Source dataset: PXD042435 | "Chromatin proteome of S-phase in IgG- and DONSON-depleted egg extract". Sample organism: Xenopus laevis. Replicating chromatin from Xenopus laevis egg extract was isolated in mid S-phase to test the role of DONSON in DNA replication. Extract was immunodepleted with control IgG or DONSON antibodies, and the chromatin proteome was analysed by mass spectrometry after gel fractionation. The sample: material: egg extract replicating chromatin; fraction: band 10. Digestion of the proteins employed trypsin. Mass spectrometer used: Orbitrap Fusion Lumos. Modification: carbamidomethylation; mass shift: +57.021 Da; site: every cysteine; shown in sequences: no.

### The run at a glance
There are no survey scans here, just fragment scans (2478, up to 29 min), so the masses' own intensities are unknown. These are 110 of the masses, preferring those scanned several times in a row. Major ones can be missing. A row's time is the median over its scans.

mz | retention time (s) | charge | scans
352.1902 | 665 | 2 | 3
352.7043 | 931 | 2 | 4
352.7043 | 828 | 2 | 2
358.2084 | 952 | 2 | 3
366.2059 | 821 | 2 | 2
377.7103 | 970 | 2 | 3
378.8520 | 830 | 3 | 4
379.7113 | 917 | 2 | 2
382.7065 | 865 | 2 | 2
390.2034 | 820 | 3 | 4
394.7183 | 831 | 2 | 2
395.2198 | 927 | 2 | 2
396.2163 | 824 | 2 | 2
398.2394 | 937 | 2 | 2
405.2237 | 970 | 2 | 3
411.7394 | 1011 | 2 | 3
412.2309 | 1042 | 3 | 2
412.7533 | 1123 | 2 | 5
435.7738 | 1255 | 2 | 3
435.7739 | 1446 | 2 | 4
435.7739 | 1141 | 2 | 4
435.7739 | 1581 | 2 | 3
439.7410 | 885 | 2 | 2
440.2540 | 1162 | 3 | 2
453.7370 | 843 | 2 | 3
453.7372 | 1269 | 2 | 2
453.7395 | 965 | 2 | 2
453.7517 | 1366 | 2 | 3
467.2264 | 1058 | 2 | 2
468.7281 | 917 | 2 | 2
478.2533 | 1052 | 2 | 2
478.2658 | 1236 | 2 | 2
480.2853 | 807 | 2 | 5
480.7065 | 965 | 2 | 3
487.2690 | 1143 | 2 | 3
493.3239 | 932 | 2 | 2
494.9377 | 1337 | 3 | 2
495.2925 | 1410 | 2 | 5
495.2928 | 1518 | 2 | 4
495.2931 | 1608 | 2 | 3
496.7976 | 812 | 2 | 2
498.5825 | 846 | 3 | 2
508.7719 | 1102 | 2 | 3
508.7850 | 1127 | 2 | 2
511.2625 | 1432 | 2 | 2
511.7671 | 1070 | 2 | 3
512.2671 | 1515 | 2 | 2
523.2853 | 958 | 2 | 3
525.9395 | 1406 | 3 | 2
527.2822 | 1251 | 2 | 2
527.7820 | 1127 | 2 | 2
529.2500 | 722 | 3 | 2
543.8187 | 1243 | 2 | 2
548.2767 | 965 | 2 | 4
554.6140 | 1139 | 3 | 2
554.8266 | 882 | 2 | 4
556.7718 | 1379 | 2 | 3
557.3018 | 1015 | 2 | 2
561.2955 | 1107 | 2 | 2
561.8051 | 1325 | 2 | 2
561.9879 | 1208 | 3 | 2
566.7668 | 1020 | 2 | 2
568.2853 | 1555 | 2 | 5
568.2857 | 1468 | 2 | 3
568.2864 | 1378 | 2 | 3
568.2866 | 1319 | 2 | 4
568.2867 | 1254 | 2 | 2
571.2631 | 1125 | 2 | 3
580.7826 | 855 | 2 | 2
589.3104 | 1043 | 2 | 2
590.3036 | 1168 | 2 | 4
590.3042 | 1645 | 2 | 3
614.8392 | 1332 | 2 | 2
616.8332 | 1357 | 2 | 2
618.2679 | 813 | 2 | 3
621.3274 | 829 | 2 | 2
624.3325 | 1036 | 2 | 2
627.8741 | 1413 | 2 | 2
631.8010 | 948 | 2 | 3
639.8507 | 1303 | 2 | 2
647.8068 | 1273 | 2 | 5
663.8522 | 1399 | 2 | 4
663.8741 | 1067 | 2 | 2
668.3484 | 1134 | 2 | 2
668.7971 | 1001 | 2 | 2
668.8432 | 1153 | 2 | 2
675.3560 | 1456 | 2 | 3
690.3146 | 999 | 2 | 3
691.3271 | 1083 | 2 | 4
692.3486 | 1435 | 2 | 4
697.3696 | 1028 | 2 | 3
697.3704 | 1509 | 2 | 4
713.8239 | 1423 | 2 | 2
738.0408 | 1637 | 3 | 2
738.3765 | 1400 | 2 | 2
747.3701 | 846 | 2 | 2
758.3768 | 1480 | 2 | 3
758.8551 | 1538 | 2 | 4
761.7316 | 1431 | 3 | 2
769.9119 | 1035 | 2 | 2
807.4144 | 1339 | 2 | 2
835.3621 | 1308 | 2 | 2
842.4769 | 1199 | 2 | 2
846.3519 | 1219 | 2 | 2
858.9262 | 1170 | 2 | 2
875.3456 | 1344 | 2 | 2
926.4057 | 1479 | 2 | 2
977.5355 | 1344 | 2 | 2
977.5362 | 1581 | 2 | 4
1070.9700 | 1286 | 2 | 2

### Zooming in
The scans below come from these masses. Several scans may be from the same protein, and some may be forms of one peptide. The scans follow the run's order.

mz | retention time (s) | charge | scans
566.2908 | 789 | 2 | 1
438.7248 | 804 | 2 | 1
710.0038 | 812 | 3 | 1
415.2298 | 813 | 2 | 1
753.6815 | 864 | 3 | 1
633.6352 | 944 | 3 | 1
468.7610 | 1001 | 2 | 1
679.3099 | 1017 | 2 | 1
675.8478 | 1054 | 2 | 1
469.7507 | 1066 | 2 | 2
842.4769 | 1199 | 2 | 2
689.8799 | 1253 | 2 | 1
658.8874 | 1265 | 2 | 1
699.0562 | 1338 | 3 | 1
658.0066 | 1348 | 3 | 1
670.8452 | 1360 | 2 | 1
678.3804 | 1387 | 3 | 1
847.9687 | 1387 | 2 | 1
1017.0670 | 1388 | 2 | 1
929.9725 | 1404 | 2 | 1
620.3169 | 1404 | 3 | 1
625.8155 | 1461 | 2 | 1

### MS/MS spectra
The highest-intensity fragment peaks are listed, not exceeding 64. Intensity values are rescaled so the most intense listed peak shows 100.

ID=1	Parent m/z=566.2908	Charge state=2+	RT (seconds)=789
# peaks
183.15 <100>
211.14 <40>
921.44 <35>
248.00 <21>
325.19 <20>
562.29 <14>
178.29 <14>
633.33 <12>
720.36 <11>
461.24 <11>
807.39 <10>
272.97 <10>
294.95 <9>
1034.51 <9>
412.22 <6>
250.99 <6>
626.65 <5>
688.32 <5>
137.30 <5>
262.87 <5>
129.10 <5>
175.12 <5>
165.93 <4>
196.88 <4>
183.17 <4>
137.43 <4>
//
Call: PLNSSATGATGR - 99%
Annotation:
y1 175.12
y5 461.24
y6 562.29
y7 633.33
y8 720.36
y9 807.39
y10 921.44
y11 1034.51
b2 211.14
b3 325.19
b4 412.22
a2 183.15

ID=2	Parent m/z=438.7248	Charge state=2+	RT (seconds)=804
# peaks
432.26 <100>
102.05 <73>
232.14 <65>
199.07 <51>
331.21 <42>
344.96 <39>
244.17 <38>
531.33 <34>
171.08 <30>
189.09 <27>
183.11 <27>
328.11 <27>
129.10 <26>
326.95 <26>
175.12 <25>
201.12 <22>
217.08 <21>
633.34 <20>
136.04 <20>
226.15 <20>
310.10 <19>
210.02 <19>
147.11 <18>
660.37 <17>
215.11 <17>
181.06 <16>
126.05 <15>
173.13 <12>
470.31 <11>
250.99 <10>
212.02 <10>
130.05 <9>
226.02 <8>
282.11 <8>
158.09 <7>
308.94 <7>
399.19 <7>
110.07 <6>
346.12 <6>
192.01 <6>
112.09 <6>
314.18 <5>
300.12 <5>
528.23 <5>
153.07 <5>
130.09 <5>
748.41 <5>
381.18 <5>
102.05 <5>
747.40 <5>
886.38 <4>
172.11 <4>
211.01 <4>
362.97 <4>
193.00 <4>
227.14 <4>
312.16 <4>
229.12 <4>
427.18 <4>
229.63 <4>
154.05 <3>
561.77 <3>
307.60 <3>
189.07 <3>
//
Call: ESEVTVGR - 99%
Annotation:
y1 175.12
y2 232.14
y3 331.21
y4 432.26
y5 531.33
y6 660.37
y7 747.40
b2 217.08
b3 346.12
y1-NH3 158.09
y2-NH3 215.11
y3-NH3 314.18
b2-H2O 199.07
b3-H2O 328.11
b4-H2O 427.18
b5-H2O 528.23
a1 102.05
a2 189.09
internal-VT-CO 173.13
internal-VT-H2O 183.11
internal-VT 201.12
internal-EV 229.12
imm. R-NH3 112.09

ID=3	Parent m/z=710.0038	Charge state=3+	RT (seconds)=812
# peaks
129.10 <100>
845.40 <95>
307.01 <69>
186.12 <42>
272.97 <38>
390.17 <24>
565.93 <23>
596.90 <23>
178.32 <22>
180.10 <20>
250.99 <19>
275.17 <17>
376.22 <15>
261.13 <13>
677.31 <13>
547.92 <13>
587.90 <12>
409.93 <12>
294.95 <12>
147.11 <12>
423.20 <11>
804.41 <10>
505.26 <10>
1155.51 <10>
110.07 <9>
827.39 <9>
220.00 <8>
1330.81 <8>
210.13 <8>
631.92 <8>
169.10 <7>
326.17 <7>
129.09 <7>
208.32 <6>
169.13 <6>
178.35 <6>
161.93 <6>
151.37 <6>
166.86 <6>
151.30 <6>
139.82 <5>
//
Call: LM[Oxidation]ELHGEGGGTGKPAGDETGAK - 90%
Annotation:
y1 147.11
y3 275.17
y4 376.22
y5 505.26
y7 677.31
y9 845.40
y9^2 423.20
b2 261.13
b3 390.17
b12 1155.51
y1-H2O 129.10
y4-NH3^2 180.10
y9-H2O 827.39
imm. H 110.07

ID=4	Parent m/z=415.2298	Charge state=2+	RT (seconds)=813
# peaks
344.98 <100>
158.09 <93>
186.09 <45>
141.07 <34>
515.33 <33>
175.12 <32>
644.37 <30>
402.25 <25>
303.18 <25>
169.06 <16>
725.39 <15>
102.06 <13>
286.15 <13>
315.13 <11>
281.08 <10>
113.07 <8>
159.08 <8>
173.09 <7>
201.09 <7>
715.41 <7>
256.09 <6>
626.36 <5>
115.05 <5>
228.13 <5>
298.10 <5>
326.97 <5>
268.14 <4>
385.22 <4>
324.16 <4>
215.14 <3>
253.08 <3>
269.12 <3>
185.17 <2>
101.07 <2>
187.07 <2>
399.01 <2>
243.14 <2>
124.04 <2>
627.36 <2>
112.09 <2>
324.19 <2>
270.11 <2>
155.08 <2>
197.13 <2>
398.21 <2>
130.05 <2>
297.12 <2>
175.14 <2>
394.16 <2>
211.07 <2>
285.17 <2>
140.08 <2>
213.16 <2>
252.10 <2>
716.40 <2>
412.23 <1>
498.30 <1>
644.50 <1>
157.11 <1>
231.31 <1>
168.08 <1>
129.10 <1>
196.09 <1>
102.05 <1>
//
Call: NAELVQR - 99%
Annotation:
y1 175.12
y2 303.18
y3 402.25
y4 515.33
y5 644.37
y6 715.41
b2 186.09
b3 315.13
y1-H2O 157.11
y2-H2O 285.17
y2-NH3 286.15
y3-NH3 385.22
y4-NH3 498.30
y5-H2O 626.36
b2-H2O 168.08
b2-NH3 169.06
b3-H2O 297.12
b3-NH3 298.10
a2 158.09
internal-AE-CO 173.09
internal-LV-CO 185.17
internal-AE 201.09
internal-LV 213.16
internal-EL-CO 215.14
internal-VQ 228.13
internal-EL 243.14
imm. Q 101.07
imm. E 102.06
imm. R-NH3 112.09

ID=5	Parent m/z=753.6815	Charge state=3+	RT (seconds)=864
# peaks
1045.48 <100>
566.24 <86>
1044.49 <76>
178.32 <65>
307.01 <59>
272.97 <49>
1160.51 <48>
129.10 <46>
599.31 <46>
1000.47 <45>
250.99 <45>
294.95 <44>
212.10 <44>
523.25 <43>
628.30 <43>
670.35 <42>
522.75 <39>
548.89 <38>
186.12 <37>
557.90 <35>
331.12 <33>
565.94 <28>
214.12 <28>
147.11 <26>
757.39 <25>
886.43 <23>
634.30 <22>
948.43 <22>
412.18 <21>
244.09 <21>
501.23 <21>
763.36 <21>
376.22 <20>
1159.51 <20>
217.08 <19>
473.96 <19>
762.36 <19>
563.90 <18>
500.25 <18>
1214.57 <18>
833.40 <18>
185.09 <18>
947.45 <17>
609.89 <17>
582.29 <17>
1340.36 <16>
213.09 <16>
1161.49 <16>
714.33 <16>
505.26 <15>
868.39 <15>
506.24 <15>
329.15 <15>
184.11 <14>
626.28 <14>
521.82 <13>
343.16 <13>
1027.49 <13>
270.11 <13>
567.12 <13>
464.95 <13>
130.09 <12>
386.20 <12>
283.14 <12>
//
Call: AGKENVASENVDPN[Deamidated]AEQETQK - 75%; alternatively AGKENVASENVDPNAEQ[Deamidated]ETQK - 20%
Annotation (top candidate):
y1 147.11
y3 376.22
y4 505.26
y6 762.36
y7 833.40
y8 948.43
y9 1045.48
y9^2 523.25
y10 1160.51
b4 386.20
b5 500.25
b6 599.31
b7 670.35
b8 757.39
b9 886.43
b10 1000.47
b12 1214.57
y1-H2O 129.10
y1-NH3 130.09
b4-NH3^2 185.09
b6-NH3 582.29
internal-NVD 329.15
internal-SEN 331.12
internal-ENV 343.16

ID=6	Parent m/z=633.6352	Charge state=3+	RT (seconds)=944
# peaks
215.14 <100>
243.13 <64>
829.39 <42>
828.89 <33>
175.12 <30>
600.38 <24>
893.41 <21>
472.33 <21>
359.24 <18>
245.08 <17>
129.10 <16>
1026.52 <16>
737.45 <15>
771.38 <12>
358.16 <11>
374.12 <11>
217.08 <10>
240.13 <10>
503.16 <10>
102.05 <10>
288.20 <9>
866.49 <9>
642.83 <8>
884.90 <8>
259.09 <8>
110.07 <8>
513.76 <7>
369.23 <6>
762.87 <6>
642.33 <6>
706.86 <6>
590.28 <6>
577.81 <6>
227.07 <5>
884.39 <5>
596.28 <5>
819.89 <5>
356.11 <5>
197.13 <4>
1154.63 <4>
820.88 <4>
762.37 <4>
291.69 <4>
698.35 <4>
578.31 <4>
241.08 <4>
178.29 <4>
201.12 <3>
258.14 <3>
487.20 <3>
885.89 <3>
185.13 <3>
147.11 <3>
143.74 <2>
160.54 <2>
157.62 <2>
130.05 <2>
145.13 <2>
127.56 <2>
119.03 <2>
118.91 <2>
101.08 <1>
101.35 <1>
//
Call: IEDEEEKCEHQLALR - 99%
Annotation:
y1 175.12
y2 288.20
y3 359.24
y4 472.33
y5 600.38
y6 737.45
y6^2 369.23
y7 866.49
y8 1026.52
y8^2 513.76
y9^2 577.81
y10^2 642.33
y11^2 706.86
y12^2 771.38
y13^2 828.89
y14^2 893.41
b2 243.13
b3 358.16
b4 487.20
y12-H2O^2 762.37
y12-NH3^2 762.87
y13-H2O^2 819.89
y14-NH3^2 884.90
a2 215.14
internal-LA 185.13
internal-ED-CO 217.08
internal-ED-H2O 227.07
internal-EE-H2O 241.08
internal-ED 245.08
internal-EE 259.09
internal-EDE-H2O 356.11
internal-EDE 374.12
internal-EDEE 503.16
imm. E 102.05
imm. H 110.07
y10^2+i 642.83
y13^2+i 829.39

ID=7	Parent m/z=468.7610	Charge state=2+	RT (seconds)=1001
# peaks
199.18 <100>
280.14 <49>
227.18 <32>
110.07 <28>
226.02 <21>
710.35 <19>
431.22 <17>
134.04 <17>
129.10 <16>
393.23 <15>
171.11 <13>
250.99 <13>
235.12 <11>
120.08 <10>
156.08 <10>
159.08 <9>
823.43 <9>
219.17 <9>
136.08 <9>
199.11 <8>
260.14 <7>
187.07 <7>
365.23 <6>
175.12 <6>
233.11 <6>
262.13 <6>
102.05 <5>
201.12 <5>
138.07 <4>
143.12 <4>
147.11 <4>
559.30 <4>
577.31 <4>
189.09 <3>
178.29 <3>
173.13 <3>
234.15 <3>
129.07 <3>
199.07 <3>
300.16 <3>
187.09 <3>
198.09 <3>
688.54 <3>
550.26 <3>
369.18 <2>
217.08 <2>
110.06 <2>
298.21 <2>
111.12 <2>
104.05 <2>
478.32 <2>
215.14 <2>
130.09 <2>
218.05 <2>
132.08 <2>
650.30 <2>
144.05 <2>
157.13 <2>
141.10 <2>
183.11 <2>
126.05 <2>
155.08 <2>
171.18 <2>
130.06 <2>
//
Call: no confident match

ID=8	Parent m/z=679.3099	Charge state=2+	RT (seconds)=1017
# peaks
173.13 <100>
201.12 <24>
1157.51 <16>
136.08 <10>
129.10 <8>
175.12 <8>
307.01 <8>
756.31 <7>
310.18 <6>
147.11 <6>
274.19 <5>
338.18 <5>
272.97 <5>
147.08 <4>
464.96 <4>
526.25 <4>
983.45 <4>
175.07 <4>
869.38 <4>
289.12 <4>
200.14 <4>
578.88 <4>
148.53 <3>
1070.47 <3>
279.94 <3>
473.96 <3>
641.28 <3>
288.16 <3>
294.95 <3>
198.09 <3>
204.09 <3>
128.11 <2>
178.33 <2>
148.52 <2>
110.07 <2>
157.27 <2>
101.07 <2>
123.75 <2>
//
Call: SISSNLDDSEYK - 99%
Annotation:
y1 147.11
y2 310.18
y4 526.25
y5 641.28
y6 756.31
y7 869.38
y8 983.45
y9 1070.47
y10 1157.51
b2 201.12
b3 288.16
y1-H2O 129.10
a2 173.13
internal-SS-CO 147.08
internal-SS 175.07
internal-SSN 289.12
imm. Y 136.08

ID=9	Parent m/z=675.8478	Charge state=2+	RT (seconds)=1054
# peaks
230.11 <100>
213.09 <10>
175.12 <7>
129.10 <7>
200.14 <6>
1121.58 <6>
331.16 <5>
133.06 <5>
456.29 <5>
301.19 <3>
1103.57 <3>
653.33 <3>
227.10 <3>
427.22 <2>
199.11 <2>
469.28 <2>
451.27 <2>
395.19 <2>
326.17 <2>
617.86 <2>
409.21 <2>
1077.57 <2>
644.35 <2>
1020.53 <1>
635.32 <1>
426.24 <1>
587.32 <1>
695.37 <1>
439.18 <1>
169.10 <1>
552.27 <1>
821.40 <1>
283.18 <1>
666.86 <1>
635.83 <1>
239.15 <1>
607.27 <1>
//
Call: AKTPAPEPDLTPN - 99%
Annotation:
y1 133.06
y2 230.11
y3 331.16
b2 200.14
b3 301.19
b5 469.28
b7 695.37
b10 1020.53
b11 1121.58
y2-NH3 213.09
y4-H2O 426.24
y4-NH3 427.22
b3-H2O 283.18
b5-H2O 451.27
b11-H2O 1103.57
internal-PA 169.10
internal-TP 199.11
internal-PE 227.10
internal-PDL 326.17
internal-PAPE 395.19
internal-PEPD 439.18
internal-PEPDL 552.27
internal-PAPEPD 607.27

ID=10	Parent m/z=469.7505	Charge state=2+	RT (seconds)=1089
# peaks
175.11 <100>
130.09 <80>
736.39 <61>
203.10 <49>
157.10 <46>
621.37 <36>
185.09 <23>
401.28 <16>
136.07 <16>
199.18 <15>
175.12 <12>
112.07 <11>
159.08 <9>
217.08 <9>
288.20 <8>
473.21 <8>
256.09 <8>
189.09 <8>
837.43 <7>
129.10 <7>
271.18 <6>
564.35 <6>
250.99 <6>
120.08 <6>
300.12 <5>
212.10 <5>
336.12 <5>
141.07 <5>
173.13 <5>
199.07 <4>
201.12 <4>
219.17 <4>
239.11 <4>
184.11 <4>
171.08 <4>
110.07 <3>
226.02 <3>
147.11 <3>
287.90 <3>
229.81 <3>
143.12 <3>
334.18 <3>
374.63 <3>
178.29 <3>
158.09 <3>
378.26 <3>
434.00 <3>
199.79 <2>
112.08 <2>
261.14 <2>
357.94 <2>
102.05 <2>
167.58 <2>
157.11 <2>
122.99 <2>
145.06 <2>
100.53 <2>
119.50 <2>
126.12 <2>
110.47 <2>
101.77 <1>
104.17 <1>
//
Call: TTDGYLLR - 99%
Annotation:
y1 175.12
y2 288.20
y3 401.28
y4 564.35
y5 621.37
y6 736.39
y7 837.43
b2 203.10
y1-NH3 158.09
y2-NH3 271.18
b2-H2O 185.09
b3-H2O 300.12
a2 175.11
internal-TD-CO 189.09
internal-TD-H2O 199.07
internal-TD 217.08
internal-GYL 334.18
internal-DGY 336.12
imm. Y 136.07

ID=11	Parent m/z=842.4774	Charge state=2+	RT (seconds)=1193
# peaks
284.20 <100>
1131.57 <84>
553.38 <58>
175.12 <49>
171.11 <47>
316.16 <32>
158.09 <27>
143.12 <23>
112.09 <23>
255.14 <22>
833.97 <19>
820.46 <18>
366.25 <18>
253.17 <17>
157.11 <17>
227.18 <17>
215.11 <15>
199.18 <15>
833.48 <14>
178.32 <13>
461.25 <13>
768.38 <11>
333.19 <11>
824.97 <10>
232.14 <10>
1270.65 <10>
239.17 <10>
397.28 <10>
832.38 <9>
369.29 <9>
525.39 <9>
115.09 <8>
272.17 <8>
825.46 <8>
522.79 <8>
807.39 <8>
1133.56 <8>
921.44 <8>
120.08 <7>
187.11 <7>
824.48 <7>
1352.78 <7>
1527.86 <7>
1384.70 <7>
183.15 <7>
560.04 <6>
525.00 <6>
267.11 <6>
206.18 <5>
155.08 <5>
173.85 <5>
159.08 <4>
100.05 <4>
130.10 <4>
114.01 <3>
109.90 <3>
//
Compared with scan 1, this peptide measures about 552.37 Da heavier. Shared peaks include scan 1's y1, y5, y9 and y10.
Call: GILIRPLNSSATGATGR - 99%
Annotation:
y1 175.12
y2 232.14
y3 333.19
y5 461.25
y9 807.39
y10 921.44
y12 1131.57
b2 171.11
b3 284.20
b4 397.28
b5 553.38
y1-H2O 157.11
y1-NH3 158.09
y2-NH3 215.11
y3-NH3 316.16
y13-NH3 1270.65
a2 143.12
a4 369.29
a5 525.39
prec-H2O^2 833.48
prec-NH3^2 833.97
internal-SA 159.08
internal-IL-CO 199.18
internal-IL 227.18
imm. R-NH3 112.09

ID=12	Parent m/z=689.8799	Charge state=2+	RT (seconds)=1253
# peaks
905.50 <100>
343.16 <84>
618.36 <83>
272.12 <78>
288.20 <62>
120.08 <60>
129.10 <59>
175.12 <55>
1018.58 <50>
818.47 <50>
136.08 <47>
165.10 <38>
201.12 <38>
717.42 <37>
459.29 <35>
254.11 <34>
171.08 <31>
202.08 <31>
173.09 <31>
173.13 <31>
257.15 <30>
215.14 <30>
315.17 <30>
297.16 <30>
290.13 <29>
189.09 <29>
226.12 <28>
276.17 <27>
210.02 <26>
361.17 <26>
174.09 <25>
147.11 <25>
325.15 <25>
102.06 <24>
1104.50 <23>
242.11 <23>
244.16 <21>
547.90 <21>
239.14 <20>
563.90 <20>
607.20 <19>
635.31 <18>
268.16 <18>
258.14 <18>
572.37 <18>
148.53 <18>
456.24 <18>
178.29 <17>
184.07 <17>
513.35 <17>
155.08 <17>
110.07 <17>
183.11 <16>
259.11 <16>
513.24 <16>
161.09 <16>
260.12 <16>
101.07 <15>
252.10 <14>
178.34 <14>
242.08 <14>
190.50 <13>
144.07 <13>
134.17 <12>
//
Call: TSTALSTVGTAITR - 99%
Annotation:
y1 175.12
y2 276.17
y6 618.36
y7 717.42
y8 818.47
y9 905.50
y10 1018.58
b2 189.09
b3 290.13
b4 361.17
b2-H2O 171.08
b3-H2O 272.12
b4-H2O 343.16
b5-H2O 456.24
a2 161.09
internal-STA-H2O 242.11
internal-TVG 258.14
internal-STA 260.12

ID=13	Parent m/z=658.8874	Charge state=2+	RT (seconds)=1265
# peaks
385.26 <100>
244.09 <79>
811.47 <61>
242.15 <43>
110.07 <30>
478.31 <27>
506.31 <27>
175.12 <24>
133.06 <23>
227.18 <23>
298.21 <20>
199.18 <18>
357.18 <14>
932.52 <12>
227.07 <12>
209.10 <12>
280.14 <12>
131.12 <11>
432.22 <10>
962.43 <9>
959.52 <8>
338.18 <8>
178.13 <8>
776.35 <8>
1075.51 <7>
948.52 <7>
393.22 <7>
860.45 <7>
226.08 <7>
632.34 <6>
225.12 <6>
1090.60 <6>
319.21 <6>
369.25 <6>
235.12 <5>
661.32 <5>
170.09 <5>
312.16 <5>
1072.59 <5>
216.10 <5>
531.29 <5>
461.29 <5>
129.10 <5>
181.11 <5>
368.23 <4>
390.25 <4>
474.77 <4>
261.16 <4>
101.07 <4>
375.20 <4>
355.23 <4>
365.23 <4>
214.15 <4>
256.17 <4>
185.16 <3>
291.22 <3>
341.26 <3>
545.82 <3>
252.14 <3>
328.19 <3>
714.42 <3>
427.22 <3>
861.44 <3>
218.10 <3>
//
Call: ILAAHPTLDPLR - 99%
Annotation:
y1 175.12
y3 385.26
y6 714.42
y7 811.47
y8 948.52
y8^2 474.77
y10 1090.60
b2 227.18
b3 298.21
b4 369.25
b5 506.31
b9 932.52
y3-NH3 368.23
y10-H2O 1072.59
a2 199.18
a4 341.26
a5 478.31
internal-AH-CO 181.11
internal-AH 209.10
internal-HP 235.12
internal-LAA 256.17
internal-AAH 280.14
internal-LAAH 393.22
internal-PTLD 427.22
imm. H 110.07

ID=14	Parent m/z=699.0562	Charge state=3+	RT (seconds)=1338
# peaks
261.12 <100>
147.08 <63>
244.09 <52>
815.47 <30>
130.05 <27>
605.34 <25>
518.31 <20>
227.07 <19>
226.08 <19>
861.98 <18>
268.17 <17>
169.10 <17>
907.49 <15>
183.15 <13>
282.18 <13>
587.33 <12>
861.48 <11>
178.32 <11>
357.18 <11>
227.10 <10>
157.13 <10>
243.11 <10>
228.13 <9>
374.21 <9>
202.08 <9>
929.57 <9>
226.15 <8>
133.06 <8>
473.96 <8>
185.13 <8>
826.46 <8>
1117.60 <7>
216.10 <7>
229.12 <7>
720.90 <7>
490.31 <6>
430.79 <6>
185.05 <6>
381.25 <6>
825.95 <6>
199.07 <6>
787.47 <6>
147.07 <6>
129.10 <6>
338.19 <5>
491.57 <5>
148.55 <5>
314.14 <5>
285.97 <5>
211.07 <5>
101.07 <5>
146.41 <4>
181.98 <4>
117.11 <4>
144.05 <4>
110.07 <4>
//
Call: PAVLHSPLPKPESSPIAINQ - 99%
Annotation:
y1 147.08
y2 261.12
y3 374.21
b2 169.10
b3 268.17
b4 381.25
b5 518.31
b6 605.34
b8 815.47
b14^2 720.90
b16^2 825.95
b17^2 861.48
y1-NH3 130.05
y2-H2O 243.11
y2-NH3 244.09
y3-NH3 357.18
b6-H2O 587.33
a5 490.31
internal-IA-CO 157.13
internal-IA 185.13
internal-PK 226.15
internal-PE 227.10
internal-IN 228.13
internal-PIA 282.18
internal-PES 314.14
imm. Q 101.07
imm. H 110.07
b16^2+i 826.46
b17^2+i 861.98

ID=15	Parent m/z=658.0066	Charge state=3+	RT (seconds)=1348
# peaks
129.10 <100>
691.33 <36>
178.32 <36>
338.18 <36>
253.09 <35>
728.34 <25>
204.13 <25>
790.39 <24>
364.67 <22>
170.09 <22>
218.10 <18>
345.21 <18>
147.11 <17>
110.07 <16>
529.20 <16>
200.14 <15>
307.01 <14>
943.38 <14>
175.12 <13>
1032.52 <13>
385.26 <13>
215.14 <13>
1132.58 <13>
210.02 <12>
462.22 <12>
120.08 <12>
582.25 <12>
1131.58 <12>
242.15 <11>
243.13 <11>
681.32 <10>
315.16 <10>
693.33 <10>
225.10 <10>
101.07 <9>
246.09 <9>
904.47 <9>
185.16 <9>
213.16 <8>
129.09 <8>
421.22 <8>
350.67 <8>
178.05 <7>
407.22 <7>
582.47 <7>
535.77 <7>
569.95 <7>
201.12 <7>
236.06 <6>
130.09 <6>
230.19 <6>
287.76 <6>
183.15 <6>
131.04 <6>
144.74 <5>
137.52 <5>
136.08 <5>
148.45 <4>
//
Call: AKDEFHIVEIVTQEEGK - 99%
Annotation:
y1 147.11
y2 204.13
y4 462.22
y6 691.33
y7 790.39
y9 1032.52
y10 1131.58
b2 200.14
b3 315.16
b6 728.34
b6^2 364.67
b7^2 421.22
y1-H2O 129.10
y1-NH3 130.09
internal-DEFH 529.20
imm. Q 101.07
imm. H 110.07
imm. F 120.08
y10+i 1132.58

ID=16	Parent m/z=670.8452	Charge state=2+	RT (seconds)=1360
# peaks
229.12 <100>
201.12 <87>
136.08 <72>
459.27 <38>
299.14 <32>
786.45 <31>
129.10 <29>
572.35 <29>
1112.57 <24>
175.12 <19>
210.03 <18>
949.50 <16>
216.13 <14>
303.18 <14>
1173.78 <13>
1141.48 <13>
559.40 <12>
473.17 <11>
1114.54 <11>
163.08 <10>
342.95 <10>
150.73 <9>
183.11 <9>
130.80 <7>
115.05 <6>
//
Call: VEYYDVLGVQR - 99%
Annotation:
y1 175.12
y2 303.18
y4 459.27
y5 572.35
y7 786.45
y8 949.50
y9 1112.57
b2 229.12
a2 201.12
imm. Y 136.08

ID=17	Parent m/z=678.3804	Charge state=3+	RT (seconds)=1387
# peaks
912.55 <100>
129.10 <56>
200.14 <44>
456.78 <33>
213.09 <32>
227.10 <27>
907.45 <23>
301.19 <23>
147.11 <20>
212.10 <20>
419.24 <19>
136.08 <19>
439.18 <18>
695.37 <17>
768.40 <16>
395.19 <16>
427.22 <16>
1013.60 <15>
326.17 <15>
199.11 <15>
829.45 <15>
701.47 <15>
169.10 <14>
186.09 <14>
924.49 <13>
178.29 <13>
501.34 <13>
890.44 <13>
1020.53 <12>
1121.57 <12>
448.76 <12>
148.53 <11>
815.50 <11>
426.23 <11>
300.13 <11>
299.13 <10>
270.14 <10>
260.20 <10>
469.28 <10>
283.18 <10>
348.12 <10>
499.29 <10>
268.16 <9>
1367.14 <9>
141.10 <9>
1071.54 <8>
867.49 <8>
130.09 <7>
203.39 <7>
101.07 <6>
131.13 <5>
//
Against scan 9, the neutral mass is about 682.44 Da heavier. Recurring here: scan 9's b2, b3, b5, b7, b10 and b11. Shifted by that mass: scan 9's y1 to 815.50 (y7 here), y2 to 912.55 (y8 here), y3 to 1013.60 (y9 here).
Call: AKTPAPEPDLTPNSLQLLK - 99%
Annotation:
y1 147.11
y2 260.20
y4 501.34
y6 701.47
y7 815.50
y8 912.55
y8^2 456.78
y9 1013.60
b2 200.14
b3 301.19
b5 469.28
b7 695.37
b9 907.45
b10 1020.53
b11 1121.57
y1-H2O 129.10
y1-NH3 130.09
b3-H2O 283.18
b9-NH3 890.44
internal-PA-CO 141.10
internal-PA 169.10
internal-TP 199.11
internal-PN 212.10
internal-PD 213.09
internal-PE 227.10
internal-TPA 270.14
internal-PNS 299.13
internal-PDL 326.17
internal-PAPE 395.19
internal-LTPN 426.23
internal-PDLT 427.22
internal-PEPD 439.18
imm. Q 101.07

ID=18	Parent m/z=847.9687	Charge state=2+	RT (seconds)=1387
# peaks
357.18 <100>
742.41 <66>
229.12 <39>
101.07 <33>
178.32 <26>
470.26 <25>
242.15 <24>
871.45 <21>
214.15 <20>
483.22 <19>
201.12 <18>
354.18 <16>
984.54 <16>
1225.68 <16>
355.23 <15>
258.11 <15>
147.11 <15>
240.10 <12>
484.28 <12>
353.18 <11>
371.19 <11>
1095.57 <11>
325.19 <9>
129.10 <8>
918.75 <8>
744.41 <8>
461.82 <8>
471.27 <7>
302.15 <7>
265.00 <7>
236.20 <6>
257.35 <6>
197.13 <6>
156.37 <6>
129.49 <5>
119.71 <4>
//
Call: VEQILQLEPQQELK - 99%
Annotation:
y1 147.11
y6 742.41
y7 871.45
y8 984.54
y10 1225.68
b2 229.12
b3 357.18
b4 470.26
y1-H2O 129.10
y9-NH3 1095.57
a2 201.12
internal-QI-CO 214.15
internal-EQ-H2O 240.10
internal-QI 242.15
internal-EQ 258.11
internal-EQI-H2O 353.18
internal-PQQ 354.18
internal-QIL 355.23
internal-EQI 371.19
internal-EPQQ 483.22
internal-EQIL 484.28
imm. Q 101.07

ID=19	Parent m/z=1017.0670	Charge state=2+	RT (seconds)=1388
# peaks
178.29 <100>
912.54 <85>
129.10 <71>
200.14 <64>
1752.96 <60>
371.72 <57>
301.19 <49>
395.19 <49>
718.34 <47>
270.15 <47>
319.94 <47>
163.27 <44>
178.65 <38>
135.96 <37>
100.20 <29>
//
The same neutral mass as scan 17, at another charge and at about the same time. Recurring here: scan 17's b2, b3 and y8.
Call: AKTPAPEPDLTPNSLQLLK - 60%
Annotation:
y8 912.54
b2 200.14
b3 301.19
y1-H2O 129.10
internal-TPA 270.15
internal-PAPE 395.19

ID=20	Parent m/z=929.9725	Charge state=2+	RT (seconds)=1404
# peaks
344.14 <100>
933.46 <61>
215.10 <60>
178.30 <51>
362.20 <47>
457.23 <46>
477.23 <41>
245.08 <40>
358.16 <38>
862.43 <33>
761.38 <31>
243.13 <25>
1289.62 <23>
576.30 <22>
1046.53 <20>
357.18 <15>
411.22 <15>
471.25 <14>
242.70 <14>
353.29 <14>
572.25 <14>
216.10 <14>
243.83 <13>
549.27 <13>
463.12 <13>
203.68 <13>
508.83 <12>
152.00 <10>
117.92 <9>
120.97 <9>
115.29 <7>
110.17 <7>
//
Call: VDELLDQLATGQVDSQK - 99%
Annotation:
y3 362.20
y4 477.23
y5 576.30
y7 761.38
y8 862.43
y9 933.46
b2 215.10
b3 344.14
b4 457.23
internal-EL 243.13
internal-DE 245.08
internal-LDQ 357.18
internal-DEL 358.16

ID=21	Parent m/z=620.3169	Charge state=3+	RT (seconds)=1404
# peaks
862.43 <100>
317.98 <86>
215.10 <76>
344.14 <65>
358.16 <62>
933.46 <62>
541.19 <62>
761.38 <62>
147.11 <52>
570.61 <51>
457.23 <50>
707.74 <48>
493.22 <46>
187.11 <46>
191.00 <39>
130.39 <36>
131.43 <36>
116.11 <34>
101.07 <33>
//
Same neutral mass as scan 20, in a different charge state and at about the same time. Recurring here: that scan's b2, b3, b4, y7, y8 and y9.
Call: VDELLDQLATGQVDSQK - 90%
Annotation:
y1 147.11
y7 761.38
y8 862.43
y9 933.46
b2 215.10
b3 344.14
b4 457.23
a2 187.11
internal-DEL 358.16
imm. Q 101.07

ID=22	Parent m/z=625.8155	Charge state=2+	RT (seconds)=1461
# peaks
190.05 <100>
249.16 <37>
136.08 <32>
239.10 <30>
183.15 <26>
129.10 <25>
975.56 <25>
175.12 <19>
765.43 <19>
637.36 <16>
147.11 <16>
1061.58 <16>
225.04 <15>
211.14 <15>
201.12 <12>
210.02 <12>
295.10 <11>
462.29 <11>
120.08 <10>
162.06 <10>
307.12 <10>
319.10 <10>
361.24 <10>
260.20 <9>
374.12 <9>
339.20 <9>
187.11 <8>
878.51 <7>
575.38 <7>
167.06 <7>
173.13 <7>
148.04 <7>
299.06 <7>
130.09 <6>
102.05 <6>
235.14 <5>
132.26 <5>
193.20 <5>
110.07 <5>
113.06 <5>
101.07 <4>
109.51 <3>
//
Call: [Acetyl]-M[Oxidation]EEDILTTLK - 99%
Annotation:
y1 147.11
y2 260.20
y3 361.24
y4 462.29
y5 575.38
y9 1061.58
b1 190.05
b2 319.10
y1-H2O 129.10
y1-NH3 130.09
a1 162.06
internal-EED 374.12
imm. E 102.05

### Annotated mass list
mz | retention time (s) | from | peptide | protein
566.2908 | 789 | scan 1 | PLNSSATGATGR | b4
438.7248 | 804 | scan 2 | ESEVTVGR | dppa2.L
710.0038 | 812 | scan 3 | LM[Oxidation]ELHGEGGGTGKPAGDETGAK | rps3a-a
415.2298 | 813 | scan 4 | NAELVQR | dppa2.L
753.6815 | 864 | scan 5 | AGKENVASENVDPN[Deamidated]AEQETQK (site uncertain) | b4
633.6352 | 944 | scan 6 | IEDEEEKCEHQLALR | Nucleoplasmin (A0A974D7D2)
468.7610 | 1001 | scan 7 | unknown | -
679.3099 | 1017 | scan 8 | SISSNLDDSEYK | MSP domain-containing protein (A0A974BT28)
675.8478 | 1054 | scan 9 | AKTPAPEPDLTPN | dppa2.L
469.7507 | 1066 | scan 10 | TTDGYLLR | rps3a-a (or a close relative)
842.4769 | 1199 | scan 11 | GILIRPLNSSATGATGR | b4
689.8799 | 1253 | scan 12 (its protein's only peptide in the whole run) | TSTALSTVGTAITR | tpd52l2.L (rests on one peptide)
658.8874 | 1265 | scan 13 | ILAAHPTLDPLR | a variant or close relative of b4
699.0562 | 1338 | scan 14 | PAVLHSPLPKPESSPIAINQ | dppa2.L
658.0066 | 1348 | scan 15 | AKDEFHIVEIVTQEEGK | Nucleoplasmin (A0A974D7D2)
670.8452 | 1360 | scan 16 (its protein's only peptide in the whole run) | VEYYDVLGVQR | dnajb6-b (rests on one peptide)
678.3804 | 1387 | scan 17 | AKTPAPEPDLTPNSLQLLK | dppa2.L
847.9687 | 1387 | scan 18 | VEQILQLEPQQELK | MSP domain-containing protein (A0A974BT28)
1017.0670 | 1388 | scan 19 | AKTPAPEPDLTPNSLQLLK (uncertain) | dppa2.L, if the peptide is right
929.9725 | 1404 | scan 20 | VDELLDQLATGQVDSQK | dppa2.L
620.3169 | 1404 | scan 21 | VDELLDQLATGQVDSQK | dppa2.L
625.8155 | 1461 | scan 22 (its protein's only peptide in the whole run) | [Acetyl]-M[Oxidation]EEDILTTLK | RAB18 (rests on one peptide)

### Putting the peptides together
- Scans 1, 5, 11 and 13: 4 peptides of Protein B4 (b4, P15308) or of its close relatives.
- Scans 2, 4, 9, 14, 17, 20 and 21: 6 peptides of Developmental pluripotency associated 2 L homeolog isoform X1 (dppa2.L, A0A8J0U3V4). These scans cover residues 29-47, 66-72, 99-106, 219-235 and 242-261 of its 261 residues. Scan 19 may belong here too.
- Scans 3 and 10: 2 peptides of Small ribosomal subunit protein eS1A (rps3a-a, Q801S3). These scans cover residues 129-136 and 228-249 of its 264 residues. 1 of the peptides could also come from a close relative.
- Scans 6 and 15: 2 peptides of Nucleoplasmin (XELAEV_18020197mg, A0A974D7D2). These scans cover residues 34-48 and 56-72 of its 196 residues.
- Scans 8 and 18: 2 peptides of MSP domain-containing protein (XELAEV_18046282mg, A0A974BT28). These scans cover residues 50-63 and 202-213 of its 289 residues.